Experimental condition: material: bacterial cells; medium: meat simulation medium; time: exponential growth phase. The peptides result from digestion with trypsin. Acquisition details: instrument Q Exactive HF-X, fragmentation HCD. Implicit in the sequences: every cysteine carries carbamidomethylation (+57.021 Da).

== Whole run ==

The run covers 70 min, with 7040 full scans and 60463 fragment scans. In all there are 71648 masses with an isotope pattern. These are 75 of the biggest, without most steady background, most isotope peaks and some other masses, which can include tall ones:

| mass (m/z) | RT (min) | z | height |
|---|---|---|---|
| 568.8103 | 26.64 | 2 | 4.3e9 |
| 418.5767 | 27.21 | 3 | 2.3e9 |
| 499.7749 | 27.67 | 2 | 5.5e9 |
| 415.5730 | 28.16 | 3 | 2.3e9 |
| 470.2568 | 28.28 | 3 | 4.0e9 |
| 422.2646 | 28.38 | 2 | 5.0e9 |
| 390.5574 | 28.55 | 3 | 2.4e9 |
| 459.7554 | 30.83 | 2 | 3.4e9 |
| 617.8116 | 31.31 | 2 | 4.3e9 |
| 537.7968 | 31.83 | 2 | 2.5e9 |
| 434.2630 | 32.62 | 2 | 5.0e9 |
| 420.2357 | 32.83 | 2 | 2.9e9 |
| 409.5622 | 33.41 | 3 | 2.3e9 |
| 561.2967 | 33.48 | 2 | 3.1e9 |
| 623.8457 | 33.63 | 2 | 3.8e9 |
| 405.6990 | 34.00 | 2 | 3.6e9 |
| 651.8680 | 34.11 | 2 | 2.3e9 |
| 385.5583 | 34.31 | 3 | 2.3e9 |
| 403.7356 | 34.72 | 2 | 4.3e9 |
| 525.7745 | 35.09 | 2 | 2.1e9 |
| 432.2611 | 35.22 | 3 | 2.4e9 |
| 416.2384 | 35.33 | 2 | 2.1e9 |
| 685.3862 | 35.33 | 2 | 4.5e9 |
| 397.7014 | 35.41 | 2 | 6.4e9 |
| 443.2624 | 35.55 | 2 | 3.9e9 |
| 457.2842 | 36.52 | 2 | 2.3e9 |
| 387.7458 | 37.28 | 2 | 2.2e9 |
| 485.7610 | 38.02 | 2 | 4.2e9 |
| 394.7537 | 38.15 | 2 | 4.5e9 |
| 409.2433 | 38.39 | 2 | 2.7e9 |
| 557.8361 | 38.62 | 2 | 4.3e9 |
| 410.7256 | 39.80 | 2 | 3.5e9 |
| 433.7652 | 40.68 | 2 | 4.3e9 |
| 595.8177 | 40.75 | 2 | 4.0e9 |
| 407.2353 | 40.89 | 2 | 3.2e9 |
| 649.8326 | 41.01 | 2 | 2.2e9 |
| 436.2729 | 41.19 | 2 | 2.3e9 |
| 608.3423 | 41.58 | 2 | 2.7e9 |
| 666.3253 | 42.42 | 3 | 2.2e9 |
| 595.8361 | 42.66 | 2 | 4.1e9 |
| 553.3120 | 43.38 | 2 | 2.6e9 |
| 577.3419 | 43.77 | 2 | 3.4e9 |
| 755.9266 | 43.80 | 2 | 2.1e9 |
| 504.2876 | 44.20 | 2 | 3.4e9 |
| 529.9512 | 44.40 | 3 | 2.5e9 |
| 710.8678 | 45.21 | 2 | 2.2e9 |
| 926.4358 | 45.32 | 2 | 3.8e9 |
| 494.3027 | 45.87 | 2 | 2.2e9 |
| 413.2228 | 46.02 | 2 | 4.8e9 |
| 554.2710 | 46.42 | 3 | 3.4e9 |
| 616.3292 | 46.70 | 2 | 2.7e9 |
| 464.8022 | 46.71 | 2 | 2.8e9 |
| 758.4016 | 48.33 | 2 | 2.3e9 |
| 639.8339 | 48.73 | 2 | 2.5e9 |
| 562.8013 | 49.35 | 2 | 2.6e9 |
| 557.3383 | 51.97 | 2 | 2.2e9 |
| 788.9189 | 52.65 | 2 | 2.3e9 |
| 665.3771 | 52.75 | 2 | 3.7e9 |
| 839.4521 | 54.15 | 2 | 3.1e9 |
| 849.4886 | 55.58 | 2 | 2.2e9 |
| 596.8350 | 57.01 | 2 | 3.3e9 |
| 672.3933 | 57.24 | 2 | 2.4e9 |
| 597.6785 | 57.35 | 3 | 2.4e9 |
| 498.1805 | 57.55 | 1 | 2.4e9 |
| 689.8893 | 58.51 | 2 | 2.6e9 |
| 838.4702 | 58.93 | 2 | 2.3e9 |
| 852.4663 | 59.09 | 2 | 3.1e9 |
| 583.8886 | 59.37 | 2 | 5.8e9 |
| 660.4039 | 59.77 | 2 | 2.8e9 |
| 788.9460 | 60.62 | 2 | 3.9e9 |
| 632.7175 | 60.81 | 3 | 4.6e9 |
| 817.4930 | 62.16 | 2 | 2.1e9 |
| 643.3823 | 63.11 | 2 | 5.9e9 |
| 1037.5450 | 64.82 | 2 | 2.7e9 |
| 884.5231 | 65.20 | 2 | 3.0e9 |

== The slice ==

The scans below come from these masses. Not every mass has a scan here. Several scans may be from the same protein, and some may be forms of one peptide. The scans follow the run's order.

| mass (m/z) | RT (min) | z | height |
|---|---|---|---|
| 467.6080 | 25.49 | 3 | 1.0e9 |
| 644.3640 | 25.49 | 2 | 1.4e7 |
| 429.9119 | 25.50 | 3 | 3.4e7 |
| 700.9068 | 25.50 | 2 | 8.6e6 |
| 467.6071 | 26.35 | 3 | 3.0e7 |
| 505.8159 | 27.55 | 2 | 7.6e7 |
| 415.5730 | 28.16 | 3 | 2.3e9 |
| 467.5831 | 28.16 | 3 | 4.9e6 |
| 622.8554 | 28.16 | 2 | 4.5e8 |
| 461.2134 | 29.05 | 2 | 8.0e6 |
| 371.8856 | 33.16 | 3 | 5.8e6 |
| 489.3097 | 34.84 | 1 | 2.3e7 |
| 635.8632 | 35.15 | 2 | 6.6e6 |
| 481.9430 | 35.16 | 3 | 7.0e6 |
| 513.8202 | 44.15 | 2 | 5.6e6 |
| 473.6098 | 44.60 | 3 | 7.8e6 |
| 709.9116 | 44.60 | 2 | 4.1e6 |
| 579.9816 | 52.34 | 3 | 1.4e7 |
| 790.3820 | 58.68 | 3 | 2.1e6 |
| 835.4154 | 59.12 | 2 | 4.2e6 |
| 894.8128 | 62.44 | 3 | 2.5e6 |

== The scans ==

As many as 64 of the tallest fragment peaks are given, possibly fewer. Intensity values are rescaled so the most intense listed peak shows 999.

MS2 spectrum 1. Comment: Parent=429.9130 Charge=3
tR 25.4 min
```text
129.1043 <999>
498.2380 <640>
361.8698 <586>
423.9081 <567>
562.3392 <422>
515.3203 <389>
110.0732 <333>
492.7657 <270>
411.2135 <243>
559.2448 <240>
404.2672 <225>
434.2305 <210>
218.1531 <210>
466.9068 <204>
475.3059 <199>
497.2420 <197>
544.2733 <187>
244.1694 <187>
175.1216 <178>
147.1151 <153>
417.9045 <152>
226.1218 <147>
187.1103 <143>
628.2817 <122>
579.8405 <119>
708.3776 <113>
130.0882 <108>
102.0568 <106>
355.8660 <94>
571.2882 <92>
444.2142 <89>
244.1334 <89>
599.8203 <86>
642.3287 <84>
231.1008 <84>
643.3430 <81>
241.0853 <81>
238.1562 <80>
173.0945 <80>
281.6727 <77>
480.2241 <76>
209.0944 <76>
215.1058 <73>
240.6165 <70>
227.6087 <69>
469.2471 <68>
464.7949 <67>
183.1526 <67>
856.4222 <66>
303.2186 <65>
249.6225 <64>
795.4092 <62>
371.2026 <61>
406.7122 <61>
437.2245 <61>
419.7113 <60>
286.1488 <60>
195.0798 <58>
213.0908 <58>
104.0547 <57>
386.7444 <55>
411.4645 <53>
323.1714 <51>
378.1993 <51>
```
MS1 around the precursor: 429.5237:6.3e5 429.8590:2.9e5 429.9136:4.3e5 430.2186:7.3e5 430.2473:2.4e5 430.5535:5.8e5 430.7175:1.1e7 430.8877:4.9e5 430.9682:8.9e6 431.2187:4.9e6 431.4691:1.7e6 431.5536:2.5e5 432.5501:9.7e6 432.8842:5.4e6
Proposed peptide: EETRPLSATKR
Confidence: confident, 99%
Annotation:
- 102.0568: a1
- 175.1216: y1
- 231.1008: a2
- 238.1562: y4++
- 241.0853: b2-H2O
- 249.6225: b4-H2O++
- 281.6727: y5++
- 303.2186: y2
- 386.7444: y7++
- 404.2672: y3
- 423.9081: parent-H2O+++
- 464.7949: y8++
- 475.3059: y4
- 498.2380: b4-H2O
- 515.3203: y9++
- 562.3392: y5
- 579.8405: y10++
- 708.3776: b6-H2O
- 795.4092: b7-H2O

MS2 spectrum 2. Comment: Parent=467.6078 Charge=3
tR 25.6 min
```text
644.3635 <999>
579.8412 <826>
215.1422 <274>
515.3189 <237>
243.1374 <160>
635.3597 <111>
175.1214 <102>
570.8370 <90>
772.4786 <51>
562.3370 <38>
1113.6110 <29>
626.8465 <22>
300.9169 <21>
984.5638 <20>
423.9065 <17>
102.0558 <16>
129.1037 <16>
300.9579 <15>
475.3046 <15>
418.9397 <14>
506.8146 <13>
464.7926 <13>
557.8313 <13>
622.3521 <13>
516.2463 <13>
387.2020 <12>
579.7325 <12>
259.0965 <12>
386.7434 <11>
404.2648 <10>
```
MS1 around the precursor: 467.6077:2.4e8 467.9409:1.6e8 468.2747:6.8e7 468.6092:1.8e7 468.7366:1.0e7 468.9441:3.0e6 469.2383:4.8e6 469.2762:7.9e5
Against scan 1, the neutral mass is about 113.08 Da heavier. The two peak together, so the shorter may have broken off the longer in the ion source. Recurring here: that scan's y1, y3, y4, y5, y7++, y8++, y9++ and y10++.
Proposed peptide: IEETRPLSATKR
Confidence: confident, 99%
Annotation:
- 102.0558: E immonium
- 175.1214: y1
- 215.1422: a2
- 243.1374: b2
- 259.0965: int EE
- 386.7434: y7++
- 387.2020: int ETR
- 404.2648: y3
- 464.7926: y8++
- 475.3046: y4
- 515.3189: y9++
- 516.2463: int EETR
- 562.3370: y5
- 570.8370: y10-H2O++
- 579.8412: y10++
- 635.3597: y11-H2O++
- 644.3635: y11++
- 772.4786: y7

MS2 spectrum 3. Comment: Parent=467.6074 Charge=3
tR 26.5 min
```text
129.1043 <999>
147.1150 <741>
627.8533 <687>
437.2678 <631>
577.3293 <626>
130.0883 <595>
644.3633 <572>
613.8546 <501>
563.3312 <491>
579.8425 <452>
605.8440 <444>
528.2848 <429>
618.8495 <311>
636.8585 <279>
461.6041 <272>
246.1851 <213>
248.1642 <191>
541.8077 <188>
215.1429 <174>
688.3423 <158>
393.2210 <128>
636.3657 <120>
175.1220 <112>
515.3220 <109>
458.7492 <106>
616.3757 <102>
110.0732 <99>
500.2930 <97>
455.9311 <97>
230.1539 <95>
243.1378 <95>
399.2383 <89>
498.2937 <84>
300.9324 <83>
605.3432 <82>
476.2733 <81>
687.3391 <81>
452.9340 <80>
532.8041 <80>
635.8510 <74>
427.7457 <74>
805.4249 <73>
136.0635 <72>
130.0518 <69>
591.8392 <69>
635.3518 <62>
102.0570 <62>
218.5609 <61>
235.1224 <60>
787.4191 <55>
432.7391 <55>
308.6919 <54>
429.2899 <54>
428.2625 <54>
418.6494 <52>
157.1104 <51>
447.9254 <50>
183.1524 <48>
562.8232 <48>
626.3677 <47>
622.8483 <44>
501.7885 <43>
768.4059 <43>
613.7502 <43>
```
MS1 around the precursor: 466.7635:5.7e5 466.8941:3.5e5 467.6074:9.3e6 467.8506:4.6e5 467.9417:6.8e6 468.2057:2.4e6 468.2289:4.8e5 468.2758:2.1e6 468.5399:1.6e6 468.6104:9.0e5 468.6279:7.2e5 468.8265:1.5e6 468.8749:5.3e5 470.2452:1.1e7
Proposed peptide: RIEETRPLSATK
Confidence: confident, 99%
Annotation:
- 102.0570: E immonium
- 129.1043: y1-H2O
- 130.0883: y1-NH3
- 147.1150: y1
- 215.1429: int IE-CO
- 230.1539: y2-H2O
- 243.1378: int IE
- 248.1642: y2
- 308.6919: y6++
- 393.2210: b6++
- 399.2383: b3
- 428.2625: y8-H2O++
- 432.7391: b7-H2O++
- 437.2678: y8++
- 461.6041: parent-H2O+++
- 498.2937: b8++
- 500.2930: a4
- 501.7885: y9++
- 528.2848: b4
- 532.8041: b9-H2O++
- 541.8077: b9++
- 577.3293: b10++
- 613.8546: y11-H2O++
- 616.3757: y6
- 618.8495: b11-H2O++
- 622.8483: y11++
- 627.8533: b11++
- 768.4059: b6-NH3

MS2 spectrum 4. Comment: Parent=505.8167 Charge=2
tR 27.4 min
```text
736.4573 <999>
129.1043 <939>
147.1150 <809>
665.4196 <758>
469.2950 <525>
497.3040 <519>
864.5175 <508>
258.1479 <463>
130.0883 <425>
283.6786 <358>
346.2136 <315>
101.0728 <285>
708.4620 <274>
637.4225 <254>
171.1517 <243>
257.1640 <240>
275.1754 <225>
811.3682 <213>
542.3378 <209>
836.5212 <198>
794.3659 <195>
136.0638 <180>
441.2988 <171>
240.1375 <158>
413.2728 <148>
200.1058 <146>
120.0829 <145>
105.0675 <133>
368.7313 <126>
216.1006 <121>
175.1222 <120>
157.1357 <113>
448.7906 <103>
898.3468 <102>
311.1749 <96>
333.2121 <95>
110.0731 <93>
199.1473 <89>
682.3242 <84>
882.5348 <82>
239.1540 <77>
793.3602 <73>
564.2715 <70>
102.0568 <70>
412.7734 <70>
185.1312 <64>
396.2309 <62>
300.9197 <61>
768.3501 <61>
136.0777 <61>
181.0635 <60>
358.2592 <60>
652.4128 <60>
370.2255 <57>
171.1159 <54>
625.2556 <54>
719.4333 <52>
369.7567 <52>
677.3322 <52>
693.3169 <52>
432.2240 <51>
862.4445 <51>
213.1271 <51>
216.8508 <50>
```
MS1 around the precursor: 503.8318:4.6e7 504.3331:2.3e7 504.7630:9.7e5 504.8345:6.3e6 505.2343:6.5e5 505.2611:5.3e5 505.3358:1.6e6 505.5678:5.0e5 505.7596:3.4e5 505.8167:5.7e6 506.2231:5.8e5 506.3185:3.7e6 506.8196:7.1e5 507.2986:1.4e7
Proposed peptide: RVNVPVAQK
Confidence: confident, 99%
Annotation:
- 101.0728: Q immonium
- 129.1043: y1-H2O
- 130.0883: y1-NH3
- 147.1150: y1
- 171.1159: int VA
- 200.1058: int AQ
- 239.1540: b2-NH3
- 257.1640: y2-H2O
- 258.1479: y2-NH3
- 275.1754: y2
- 283.6786: b5++
- 311.1749: int NVP
- 333.2121: b6++
- 346.2136: y3
- 368.7313: b7++
- 370.2255: b3
- 396.2309: int PVAQ
- 441.2988: a4
- 469.2950: b4
- 497.3040: parent-NH3++
- 542.3378: y5
- 637.4225: a6
- 665.4196: b6
- 708.4620: a7
- 719.4333: b7-NH3
- 736.4573: b7
- 836.5212: a8
- 864.5175: b8

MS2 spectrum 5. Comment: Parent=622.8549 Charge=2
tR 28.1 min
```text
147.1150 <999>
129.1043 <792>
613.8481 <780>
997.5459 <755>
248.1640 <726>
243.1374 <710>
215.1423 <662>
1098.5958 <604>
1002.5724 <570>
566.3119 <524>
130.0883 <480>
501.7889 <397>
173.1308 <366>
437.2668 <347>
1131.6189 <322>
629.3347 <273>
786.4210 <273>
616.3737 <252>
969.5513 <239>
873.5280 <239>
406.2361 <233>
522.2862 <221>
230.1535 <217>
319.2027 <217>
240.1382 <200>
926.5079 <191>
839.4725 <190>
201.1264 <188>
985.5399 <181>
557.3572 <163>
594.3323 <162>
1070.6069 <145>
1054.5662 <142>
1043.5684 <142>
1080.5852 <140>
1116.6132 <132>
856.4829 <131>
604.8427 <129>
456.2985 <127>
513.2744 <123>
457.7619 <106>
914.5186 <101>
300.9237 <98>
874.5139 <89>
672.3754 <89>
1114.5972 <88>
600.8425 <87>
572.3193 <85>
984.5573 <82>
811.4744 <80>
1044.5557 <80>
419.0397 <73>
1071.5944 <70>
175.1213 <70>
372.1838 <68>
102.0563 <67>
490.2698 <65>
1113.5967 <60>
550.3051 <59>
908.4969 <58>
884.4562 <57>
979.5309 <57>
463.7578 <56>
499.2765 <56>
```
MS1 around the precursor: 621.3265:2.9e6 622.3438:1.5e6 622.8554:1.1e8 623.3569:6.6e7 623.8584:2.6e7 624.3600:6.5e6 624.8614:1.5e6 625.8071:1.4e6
Against scan 3, the neutral mass is about 156.11 Da lighter. The peaks in common include scan 3's y1, y2, y6, y8++ and y9++. Moved by the same mass, divided by the ion's charge: scan 3's b3 to 243.1374 (b2 here), b4 to 372.1838 (b3 here), b9++ to 463.7578 (b8++ here), b10++ to 499.2765 (b9++ here).
Proposed peptide: IEETRPLSATK
Confidence: confident, 99%
Annotation:
- 102.0563: E immonium
- 129.1043: y1-H2O
- 130.0883: y1-NH3
- 147.1150: y1
- 173.1308: int LS-CO
- 201.1264: int LS
- 215.1423: a2
- 230.1535: y2-H2O
- 243.1374: b2
- 248.1640: y2
- 319.2027: y3
- 372.1838: b3
- 406.2361: y4
- 437.2668: y8++
- 463.7578: b8++
- 490.2698: b9-H2O++
- 499.2765: b9++
- 501.7889: y9++
- 566.3119: y10++
- 613.8481: parent-H2O++
- 616.3737: y6
- 629.3347: b5
- 811.4744: a7
- 839.4725: b7
- 873.5280: y8
- 908.4969: b8-H2O
- 926.5079: b8
- 969.5513: a9
- 979.5309: b9-H2O
- 984.5573: y9-H2O
- 985.5399: y9-NH3
- 997.5459: b9
- 1002.5724: y9
- 1070.6069: a10
- 1080.5852: b10-H2O
- 1098.5958: b10
- 1113.5967: y10-H2O
- 1114.5972: y10-NH3
- 1131.6189: y10

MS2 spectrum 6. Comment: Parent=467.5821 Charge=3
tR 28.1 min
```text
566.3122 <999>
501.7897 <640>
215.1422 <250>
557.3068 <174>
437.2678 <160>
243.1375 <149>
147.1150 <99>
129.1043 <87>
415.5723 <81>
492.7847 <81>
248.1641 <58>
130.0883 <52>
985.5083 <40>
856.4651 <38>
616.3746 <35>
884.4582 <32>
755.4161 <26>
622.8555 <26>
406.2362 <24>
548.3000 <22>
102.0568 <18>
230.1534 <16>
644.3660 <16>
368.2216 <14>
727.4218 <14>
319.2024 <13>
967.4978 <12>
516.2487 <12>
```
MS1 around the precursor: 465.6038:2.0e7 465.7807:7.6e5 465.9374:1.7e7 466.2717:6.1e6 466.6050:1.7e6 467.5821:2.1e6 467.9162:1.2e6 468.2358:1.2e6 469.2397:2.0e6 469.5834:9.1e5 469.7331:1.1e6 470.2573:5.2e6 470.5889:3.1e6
Proposed peptide: none found

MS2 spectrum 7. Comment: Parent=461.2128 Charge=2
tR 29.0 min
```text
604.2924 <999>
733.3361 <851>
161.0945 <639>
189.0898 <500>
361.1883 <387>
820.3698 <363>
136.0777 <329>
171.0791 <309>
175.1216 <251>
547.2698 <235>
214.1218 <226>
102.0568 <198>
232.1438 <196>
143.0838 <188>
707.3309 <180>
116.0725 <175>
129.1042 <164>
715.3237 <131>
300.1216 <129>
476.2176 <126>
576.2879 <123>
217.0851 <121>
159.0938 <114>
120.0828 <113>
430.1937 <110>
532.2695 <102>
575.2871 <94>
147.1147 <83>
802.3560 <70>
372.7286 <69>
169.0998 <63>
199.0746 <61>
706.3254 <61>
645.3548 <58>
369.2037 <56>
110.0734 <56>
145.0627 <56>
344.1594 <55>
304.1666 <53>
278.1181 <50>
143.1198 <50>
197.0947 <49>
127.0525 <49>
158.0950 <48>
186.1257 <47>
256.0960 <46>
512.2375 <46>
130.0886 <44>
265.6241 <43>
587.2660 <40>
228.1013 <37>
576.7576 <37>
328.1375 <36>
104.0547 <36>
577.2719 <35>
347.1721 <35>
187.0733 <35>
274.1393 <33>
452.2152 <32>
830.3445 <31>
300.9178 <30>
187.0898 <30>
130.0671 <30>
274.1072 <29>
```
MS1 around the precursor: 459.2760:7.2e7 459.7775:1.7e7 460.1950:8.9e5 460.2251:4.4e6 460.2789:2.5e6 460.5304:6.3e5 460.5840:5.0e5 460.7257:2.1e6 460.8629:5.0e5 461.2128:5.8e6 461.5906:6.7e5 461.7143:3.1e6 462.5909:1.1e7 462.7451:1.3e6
Proposed peptide: TSEGWGER
Confidence: confident, 99%
Annotation:
- 102.0568: E immonium
- 158.0950: y1-NH3
- 159.0938: W immonium
- 161.0945: a2
- 171.0791: b2-H2O
- 175.1216: y1
- 187.0733: int EG
- 189.0898: b2
- 199.0746: int SE-H2O
- 217.0851: int SE
- 256.0960: int SEG-H2O
- 265.6241: y4-NH3++
- 274.1072: int SEG
- 274.1393: y4++
- 300.1216: b3-H2O
- 304.1666: y2
- 344.1594: y3-NH3
- 361.1883: y3
- 547.2698: y4
- 587.2660: y5-NH3
- 604.2924: y5
- 715.3237: y6-H2O
- 733.3361: y6
- 802.3560: y7-H2O
- 820.3698: y7
Probably co-isolated: VNMVEDGR/2 at m/z 460.22, with b2 214.1218, y2 232.1438, y3 347.1721, y4 476.2176, y5 575.2871, y6 706.3254

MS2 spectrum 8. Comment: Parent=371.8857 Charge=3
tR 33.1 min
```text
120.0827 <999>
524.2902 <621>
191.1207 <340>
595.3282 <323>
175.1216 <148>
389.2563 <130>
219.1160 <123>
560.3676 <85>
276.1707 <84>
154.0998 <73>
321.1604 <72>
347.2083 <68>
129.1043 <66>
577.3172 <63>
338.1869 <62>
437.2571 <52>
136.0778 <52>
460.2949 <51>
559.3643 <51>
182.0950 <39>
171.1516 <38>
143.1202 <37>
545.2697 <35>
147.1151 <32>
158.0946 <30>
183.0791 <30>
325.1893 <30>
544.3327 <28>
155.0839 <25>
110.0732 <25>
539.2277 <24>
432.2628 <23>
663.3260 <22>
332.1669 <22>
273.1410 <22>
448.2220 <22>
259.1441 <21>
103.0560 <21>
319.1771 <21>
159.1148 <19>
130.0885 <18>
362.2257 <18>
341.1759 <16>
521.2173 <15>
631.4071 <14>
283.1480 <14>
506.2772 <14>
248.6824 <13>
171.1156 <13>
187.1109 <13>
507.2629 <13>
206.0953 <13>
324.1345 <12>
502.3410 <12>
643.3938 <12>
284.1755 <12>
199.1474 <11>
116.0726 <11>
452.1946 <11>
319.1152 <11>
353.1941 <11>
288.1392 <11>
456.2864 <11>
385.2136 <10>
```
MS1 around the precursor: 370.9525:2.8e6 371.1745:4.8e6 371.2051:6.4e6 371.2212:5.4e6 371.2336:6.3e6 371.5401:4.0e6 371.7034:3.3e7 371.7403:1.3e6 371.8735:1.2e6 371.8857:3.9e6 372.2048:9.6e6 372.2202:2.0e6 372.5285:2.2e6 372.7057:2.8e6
Proposed peptide: VKDILPEGSR
Confidence: probable, 90%
Annotation:
- 158.0946: y1-NH3
- 175.1216: y1
- 273.1410: y5++
- 319.1771: y3
- 325.1893: b3-H2O
- 448.2220: y4
- 456.2864: b4
- 545.2697: y5
Probably co-isolated: DAHQSLLATR/3 at m/z 371.21, with y2 276.1707, b3 324.1345, y3 347.2083, b4 452.1946, y4 460.2949, b5 539.2277

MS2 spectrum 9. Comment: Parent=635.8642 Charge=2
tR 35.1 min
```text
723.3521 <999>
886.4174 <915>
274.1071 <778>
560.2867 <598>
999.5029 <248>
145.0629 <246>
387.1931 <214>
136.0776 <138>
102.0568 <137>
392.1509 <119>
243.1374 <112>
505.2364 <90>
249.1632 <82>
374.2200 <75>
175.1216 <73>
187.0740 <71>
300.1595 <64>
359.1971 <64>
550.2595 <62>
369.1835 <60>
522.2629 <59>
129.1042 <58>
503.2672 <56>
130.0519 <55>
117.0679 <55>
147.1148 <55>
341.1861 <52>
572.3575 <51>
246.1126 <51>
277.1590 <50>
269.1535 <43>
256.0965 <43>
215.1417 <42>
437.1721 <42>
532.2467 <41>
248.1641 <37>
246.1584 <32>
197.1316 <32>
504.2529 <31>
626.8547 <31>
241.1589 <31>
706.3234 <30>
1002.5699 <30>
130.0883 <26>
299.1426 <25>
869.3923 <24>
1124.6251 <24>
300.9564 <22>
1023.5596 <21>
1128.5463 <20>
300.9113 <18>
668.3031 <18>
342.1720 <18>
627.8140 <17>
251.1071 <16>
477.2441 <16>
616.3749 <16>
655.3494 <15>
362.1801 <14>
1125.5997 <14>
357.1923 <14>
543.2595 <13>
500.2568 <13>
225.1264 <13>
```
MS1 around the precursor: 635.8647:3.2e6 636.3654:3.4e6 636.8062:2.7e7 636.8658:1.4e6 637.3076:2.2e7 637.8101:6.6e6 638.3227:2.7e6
Proposed peptide: (+26)-IEETRPLSATK
Confidence: possible, 40%
Annotation:
- 102.0568: E immonium
- 129.1042: y1-H2O
- 130.0883: y1-NH3
- 147.1148: y1
- 241.1589: a2
- 248.1641: y2
- 269.1535: b2
- 616.3749: y6
- 626.8547: parent-H2O++
- 655.3494: b5
- 1002.5699: y9
- 1023.5596: b9

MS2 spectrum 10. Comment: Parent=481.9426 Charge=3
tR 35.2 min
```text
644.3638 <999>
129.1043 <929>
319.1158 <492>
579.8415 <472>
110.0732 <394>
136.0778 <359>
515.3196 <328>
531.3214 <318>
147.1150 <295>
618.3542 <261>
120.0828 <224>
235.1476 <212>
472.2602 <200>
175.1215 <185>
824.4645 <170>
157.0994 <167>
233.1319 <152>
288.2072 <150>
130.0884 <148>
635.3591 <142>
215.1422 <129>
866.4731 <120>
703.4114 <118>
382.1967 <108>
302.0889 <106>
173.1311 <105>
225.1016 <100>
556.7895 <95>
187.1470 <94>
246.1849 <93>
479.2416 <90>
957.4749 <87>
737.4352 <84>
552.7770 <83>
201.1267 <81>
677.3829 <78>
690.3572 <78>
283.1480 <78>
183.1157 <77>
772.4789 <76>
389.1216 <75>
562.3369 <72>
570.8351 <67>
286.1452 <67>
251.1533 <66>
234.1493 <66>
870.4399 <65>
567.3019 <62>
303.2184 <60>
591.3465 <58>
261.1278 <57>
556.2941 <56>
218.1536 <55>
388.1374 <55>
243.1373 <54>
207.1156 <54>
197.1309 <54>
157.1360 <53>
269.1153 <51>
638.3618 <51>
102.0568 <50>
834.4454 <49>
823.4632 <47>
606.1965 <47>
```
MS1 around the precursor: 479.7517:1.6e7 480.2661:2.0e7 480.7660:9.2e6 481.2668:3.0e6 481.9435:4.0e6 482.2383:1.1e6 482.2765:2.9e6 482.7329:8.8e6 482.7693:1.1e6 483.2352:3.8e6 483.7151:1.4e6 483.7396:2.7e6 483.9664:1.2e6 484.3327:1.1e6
Against scan 2, the neutral mass is about 43.00 Da heavier. Shared peaks include scan 2's y1, y5, y7, y9++, y10++ and y11++. Shifted by that mass: scan 2's b2 to 286.1452.
Proposed peptide: (carb)-IEETRPLSATKR
Confidence: likely, 80%
Annotation:
- 102.0568: E immonium
- 129.1043: a1
- 157.0994: b1
- 175.1215: y1
- 286.1452: b2
- 303.2184: y2
- 515.3196: y9++
- 562.3369: y5
- 570.8351: y10-H2O++
- 579.8415: y10++
- 635.3591: y11-H2O++
- 644.3638: y11++
- 772.4789: y7

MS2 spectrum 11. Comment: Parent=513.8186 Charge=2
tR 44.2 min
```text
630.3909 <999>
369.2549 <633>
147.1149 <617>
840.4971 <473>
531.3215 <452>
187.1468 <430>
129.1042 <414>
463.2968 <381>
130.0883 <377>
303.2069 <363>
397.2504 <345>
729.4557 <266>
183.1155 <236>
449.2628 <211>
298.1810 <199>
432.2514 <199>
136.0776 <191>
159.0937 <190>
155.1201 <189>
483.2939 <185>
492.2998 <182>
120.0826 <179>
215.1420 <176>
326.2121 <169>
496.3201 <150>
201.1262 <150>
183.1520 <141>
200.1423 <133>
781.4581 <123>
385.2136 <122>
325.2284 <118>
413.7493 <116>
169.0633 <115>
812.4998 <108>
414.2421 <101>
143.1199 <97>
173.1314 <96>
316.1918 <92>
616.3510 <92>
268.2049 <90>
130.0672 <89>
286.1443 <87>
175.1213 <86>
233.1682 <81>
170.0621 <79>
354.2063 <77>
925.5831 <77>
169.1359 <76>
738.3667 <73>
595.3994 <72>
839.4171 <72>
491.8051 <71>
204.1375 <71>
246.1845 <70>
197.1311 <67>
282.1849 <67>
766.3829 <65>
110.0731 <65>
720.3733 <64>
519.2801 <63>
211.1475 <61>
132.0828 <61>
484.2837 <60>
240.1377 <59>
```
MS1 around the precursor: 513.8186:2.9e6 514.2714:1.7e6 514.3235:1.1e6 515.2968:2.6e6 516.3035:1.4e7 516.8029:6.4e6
Proposed peptide: TIT(-h2o)VVVEGVK
Confidence: probable, 85%
Annotation:
- 129.1042: y1-H2O
- 130.0883: y1-NH3
- 147.1149: y1
- 155.1201: int T(-h2o)V-CO
- 183.1155: int T(-h2o)V
- 187.1468: a2
- 197.1311: b2-H2O
- 215.1420: b2
- 246.1845: y2
- 282.1849: int T(-h2o)VV
- 286.1443: int VEG
- 298.1810: b3
- 303.2069: y3
- 369.2549: a4
- 385.2136: int VVEG
- 397.2504: b4
- 414.2421: y4-H2O
- 432.2514: y4
- 463.2968: y9++
- 496.3201: b5
- 531.3215: y5
- 630.3909: y6
- 729.4557: y7
- 781.4581: b8
- 812.4998: y8
- 925.5831: y9

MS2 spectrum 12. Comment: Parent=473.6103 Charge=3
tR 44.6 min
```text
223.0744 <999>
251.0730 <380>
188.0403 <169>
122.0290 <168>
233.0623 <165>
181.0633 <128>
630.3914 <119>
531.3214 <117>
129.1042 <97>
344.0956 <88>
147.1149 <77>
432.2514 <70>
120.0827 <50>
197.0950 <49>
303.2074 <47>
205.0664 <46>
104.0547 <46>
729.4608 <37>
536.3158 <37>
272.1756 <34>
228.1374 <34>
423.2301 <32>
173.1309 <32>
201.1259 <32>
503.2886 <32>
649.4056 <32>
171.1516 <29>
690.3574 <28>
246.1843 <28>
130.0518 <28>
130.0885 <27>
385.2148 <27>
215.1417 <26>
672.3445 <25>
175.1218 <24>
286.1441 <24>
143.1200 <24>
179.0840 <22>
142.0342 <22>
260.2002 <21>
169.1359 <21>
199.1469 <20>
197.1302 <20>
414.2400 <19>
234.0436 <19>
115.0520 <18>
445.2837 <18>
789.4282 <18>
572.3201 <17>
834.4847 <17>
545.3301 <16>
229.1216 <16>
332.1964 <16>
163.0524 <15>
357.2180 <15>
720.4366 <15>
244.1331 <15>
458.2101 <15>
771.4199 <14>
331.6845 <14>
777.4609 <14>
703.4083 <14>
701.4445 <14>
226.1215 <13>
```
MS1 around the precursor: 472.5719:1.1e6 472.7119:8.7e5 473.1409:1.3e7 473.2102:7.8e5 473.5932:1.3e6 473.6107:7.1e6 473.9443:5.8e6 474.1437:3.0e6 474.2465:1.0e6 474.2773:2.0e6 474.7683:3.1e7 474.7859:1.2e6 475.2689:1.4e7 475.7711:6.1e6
Relative to scan 11, this peptide measures about 392.19 Da heavier. Shared peaks include scan 11's y1, y2, y3, y4, y5, y6 and y7. Shifted by that mass: scan 11's b3 to 690.3574 (b6 here), b4 to 789.4282 (b7 here).
Proposed peptide: MDKTITVVVEGVK
Confidence: confident, 99%
Annotation:
- 104.0547: M immonium
- 129.1042: y1-H2O
- 130.0885: y1-NH3
- 147.1149: y1
- 179.0840: b3-H2O++
- 246.1843: y2
- 303.2074: y3
- 414.2400: y4-H2O
- 432.2514: y4
- 458.2101: b4-H2O
- 531.3214: y5
- 630.3914: y6
- 672.3445: b6-H2O
- 690.3574: b6
- 729.4608: y7
- 771.4199: b7-H2O
- 789.4282: b7

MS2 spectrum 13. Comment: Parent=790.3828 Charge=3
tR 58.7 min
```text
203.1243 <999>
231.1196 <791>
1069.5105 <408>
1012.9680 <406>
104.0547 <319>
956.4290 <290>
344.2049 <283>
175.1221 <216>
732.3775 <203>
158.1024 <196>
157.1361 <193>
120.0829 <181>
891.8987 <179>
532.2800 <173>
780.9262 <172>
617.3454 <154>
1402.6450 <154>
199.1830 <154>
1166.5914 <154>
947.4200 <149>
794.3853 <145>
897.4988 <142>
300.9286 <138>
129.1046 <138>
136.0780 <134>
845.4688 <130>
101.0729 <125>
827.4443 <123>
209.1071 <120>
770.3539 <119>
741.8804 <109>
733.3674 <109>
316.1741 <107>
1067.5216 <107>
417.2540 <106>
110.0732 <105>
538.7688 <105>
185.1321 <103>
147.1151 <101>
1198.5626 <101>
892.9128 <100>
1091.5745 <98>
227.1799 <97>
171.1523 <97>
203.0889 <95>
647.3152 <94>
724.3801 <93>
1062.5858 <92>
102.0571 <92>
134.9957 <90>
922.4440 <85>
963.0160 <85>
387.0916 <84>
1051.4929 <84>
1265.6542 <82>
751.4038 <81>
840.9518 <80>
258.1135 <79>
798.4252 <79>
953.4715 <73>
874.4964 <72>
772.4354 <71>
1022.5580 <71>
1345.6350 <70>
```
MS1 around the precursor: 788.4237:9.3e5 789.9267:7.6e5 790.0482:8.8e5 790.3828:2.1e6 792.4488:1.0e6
Proposed peptide: MVIIEGADHGFFEQFDDIER via the M+1 peak
Confidence: probable, 90%
Annotation:
- 101.0729: Q immonium
- 102.0571: E immonium
- 104.0547: M immonium
- 110.0732: H immonium
- 120.0829: F immonium
- 175.1221: y1
- 199.1830: int II-CO
- 203.1243: a2
- 227.1799: int II
- 231.1196: b2
- 258.1135: int EQ
- 344.2049: b3
- 417.2540: y3
- 532.2800: y4
- 647.3152: y5
- 770.3539: y12++
- 794.3853: y6
- 891.8987: y15++
- 922.4440: y7
- 947.4200: y16-H2O++
- 956.4290: y16++
- 1012.9680: y17++
- 1051.4929: y8
- 1069.5105: y18++
- 1198.5626: y9
- 1345.6350: y10
- 1402.6450: y11

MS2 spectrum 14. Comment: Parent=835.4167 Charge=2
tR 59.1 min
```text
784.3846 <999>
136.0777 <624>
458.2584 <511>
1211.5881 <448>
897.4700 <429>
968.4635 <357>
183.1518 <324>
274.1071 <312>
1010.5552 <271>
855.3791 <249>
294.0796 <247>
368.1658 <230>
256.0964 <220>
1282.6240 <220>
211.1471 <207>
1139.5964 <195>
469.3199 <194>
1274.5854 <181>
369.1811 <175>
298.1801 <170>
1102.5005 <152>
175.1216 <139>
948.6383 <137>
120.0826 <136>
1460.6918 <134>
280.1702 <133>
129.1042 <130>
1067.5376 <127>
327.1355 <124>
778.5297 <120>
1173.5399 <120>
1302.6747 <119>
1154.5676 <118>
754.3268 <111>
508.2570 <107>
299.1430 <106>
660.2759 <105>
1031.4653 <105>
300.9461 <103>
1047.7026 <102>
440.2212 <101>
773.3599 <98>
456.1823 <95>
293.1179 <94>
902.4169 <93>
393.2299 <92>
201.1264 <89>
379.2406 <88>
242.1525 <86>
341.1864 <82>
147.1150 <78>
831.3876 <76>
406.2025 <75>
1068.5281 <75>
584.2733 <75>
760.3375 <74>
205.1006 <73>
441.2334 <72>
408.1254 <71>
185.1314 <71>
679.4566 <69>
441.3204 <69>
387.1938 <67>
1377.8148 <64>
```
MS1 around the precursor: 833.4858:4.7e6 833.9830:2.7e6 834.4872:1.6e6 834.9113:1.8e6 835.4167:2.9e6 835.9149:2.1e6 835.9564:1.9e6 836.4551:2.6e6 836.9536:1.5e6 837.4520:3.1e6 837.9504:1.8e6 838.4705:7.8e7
Proposed peptide: GFYYEILPNDPWR
Confidence: confident, 99%
Annotation:
- 120.0826: F immonium
- 136.0777: Y immonium
- 175.1216: y1
- 205.1006: b2
- 327.1355: int PND
- 368.1658: b3
- 406.2025: int YEI
- 440.2212: int LPND
- 441.2334: y3-NH3
- 456.1823: int YYE
- 458.2584: y3
- 660.2759: b5
- 773.3599: b6
- 784.3846: y6
- 897.4700: y7
- 1010.5552: y8
- 1139.5964: y9
- 1302.6747: y10
Probably co-isolated: DGTLAGSVLTMDDAFR/2 at m/z 834.90, with b3 274.1071, b4 387.1938, y3 393.2299, y4 508.2570, y6 754.3268, y7 855.3791, y8 968.4635, y9 1067.5376, y10 1154.5676, y11 1211.5881, y12 1282.6240

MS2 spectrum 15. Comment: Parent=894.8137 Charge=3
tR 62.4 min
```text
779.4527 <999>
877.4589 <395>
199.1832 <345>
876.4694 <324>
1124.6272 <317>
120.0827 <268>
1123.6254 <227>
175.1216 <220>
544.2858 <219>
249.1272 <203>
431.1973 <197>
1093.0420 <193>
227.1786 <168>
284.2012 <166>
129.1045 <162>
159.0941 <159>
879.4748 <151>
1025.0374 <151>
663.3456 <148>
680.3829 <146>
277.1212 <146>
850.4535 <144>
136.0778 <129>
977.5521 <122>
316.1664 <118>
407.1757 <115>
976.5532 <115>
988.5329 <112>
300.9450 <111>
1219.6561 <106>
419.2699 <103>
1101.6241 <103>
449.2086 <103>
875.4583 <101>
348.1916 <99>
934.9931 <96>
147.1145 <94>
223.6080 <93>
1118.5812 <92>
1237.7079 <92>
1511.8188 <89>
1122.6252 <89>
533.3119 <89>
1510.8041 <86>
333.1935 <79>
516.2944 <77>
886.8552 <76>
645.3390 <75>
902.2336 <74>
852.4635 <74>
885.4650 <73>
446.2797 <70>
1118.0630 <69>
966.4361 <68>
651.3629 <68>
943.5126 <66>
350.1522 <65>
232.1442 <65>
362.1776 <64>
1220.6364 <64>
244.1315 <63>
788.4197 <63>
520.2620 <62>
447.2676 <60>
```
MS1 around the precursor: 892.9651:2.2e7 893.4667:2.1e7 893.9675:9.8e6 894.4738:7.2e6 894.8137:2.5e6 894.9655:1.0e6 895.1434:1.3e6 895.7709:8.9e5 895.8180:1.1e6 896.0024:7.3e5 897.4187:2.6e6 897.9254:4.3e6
Proposed peptide: LIGYWYQGVNDTAVILSHGFVSNK via the M+1 peak
Confidence: probable, 90%
Annotation:
- 120.0827: F immonium
- 129.1045: y1-H2O
- 136.0778: Y immonium
- 147.1145: y1
- 159.0941: W immonium
- 199.1832: a2
- 227.1786: b2
- 244.1315: y2-NH3
- 284.2012: b3
- 348.1916: y3
- 407.1757: int GYW
- 419.2699: a4
- 447.2676: b4
- 520.2620: int IGYW
- 651.3629: y6
- 788.4197: y7
- 875.4583: y8
- 876.4694: y8 M+1
- 879.4748: y17++
- 934.9931: y18-NH3++
- 943.5126: y18++
- 988.5329: y9
- 1025.0374: y19++
- 1101.6241: y10

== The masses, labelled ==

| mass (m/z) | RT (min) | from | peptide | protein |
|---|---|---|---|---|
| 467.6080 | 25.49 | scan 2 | IEETRPLSATKR | rpsQ |
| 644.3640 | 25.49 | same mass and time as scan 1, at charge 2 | EETRPLSATKR | rpsQ |
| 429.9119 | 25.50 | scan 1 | EETRPLSATKR | rpsQ |
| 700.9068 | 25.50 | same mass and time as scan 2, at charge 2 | IEETRPLSATKR | rpsQ |
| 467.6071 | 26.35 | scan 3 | RIEETRPLSATK | rpsQ |
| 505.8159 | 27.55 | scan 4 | RVNVPVAQK | Uncharacterized protein (A0A1D2KJ00) |
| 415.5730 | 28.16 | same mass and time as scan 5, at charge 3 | IEETRPLSATK | rpsQ |
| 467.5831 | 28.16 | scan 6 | not assigned | - |
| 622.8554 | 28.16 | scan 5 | IEETRPLSATK | rpsQ |
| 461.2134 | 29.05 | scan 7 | TSEGWGER | Uncharacterized protein (A0A1D2KJ00) |
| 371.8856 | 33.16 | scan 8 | VKDILPEGSR | Serine aminopeptidase S33 domain-containing protein (A0A2X0QBM5) |
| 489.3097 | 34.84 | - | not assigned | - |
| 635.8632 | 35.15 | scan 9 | (+26)-IEETRPLSATK (only a guess) | rpsQ, if the peptide is right |
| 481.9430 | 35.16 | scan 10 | (carb)-IEETRPLSATKR (uncertain) | rpsQ, if the peptide is right |
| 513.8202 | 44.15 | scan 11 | TIT(-h2o)VVVEGVK | rpsQ |
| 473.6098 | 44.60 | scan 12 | MDKTITVVVEGVK | rpsQ |
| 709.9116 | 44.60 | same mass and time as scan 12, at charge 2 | MDKTITVVVEGVK | rpsQ |
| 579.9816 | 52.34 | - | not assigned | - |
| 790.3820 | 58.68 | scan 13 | MVIIEGADHGFFEQFDDIER via the M+1 peak | Serine aminopeptidase S33 domain-containing protein (A0A2X0QBM5) |
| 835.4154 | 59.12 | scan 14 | GFYYEILPNDPWR | Serine aminopeptidase S33 domain-containing protein (A0A2X0QBM5) |
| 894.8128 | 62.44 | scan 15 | LIGYWYQGVNDTAVILSHGFVSNK via the M+1 peak | Serine aminopeptidase S33 domain-containing protein (A0A2X0QBM5) |

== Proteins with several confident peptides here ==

- Scans 1, 2, 3, 5, 11 and 12: 6 peptides of Small ribosomal subunit protein uS17 (rpsQ, A0A1D2KD04). These scans cover residues 19-31 and 62-74 of its 87 residues. Scans 9 and 10 may belong here too.
- Scans 4 and 7: 2 peptides of Uncharacterized protein (BTBSAS_110049, A0A1D2KJ00). These scans cover residues 114-122 and 138-145 of its 176 residues.
- Scans 8, 13, 14 and 15: 4 peptides of Serine aminopeptidase S33 domain-containing protein (BTBSAS_10109, A0A2X0QBM5). These scans cover residues 14-37, 150-162 and 211-240 of its 260 residues.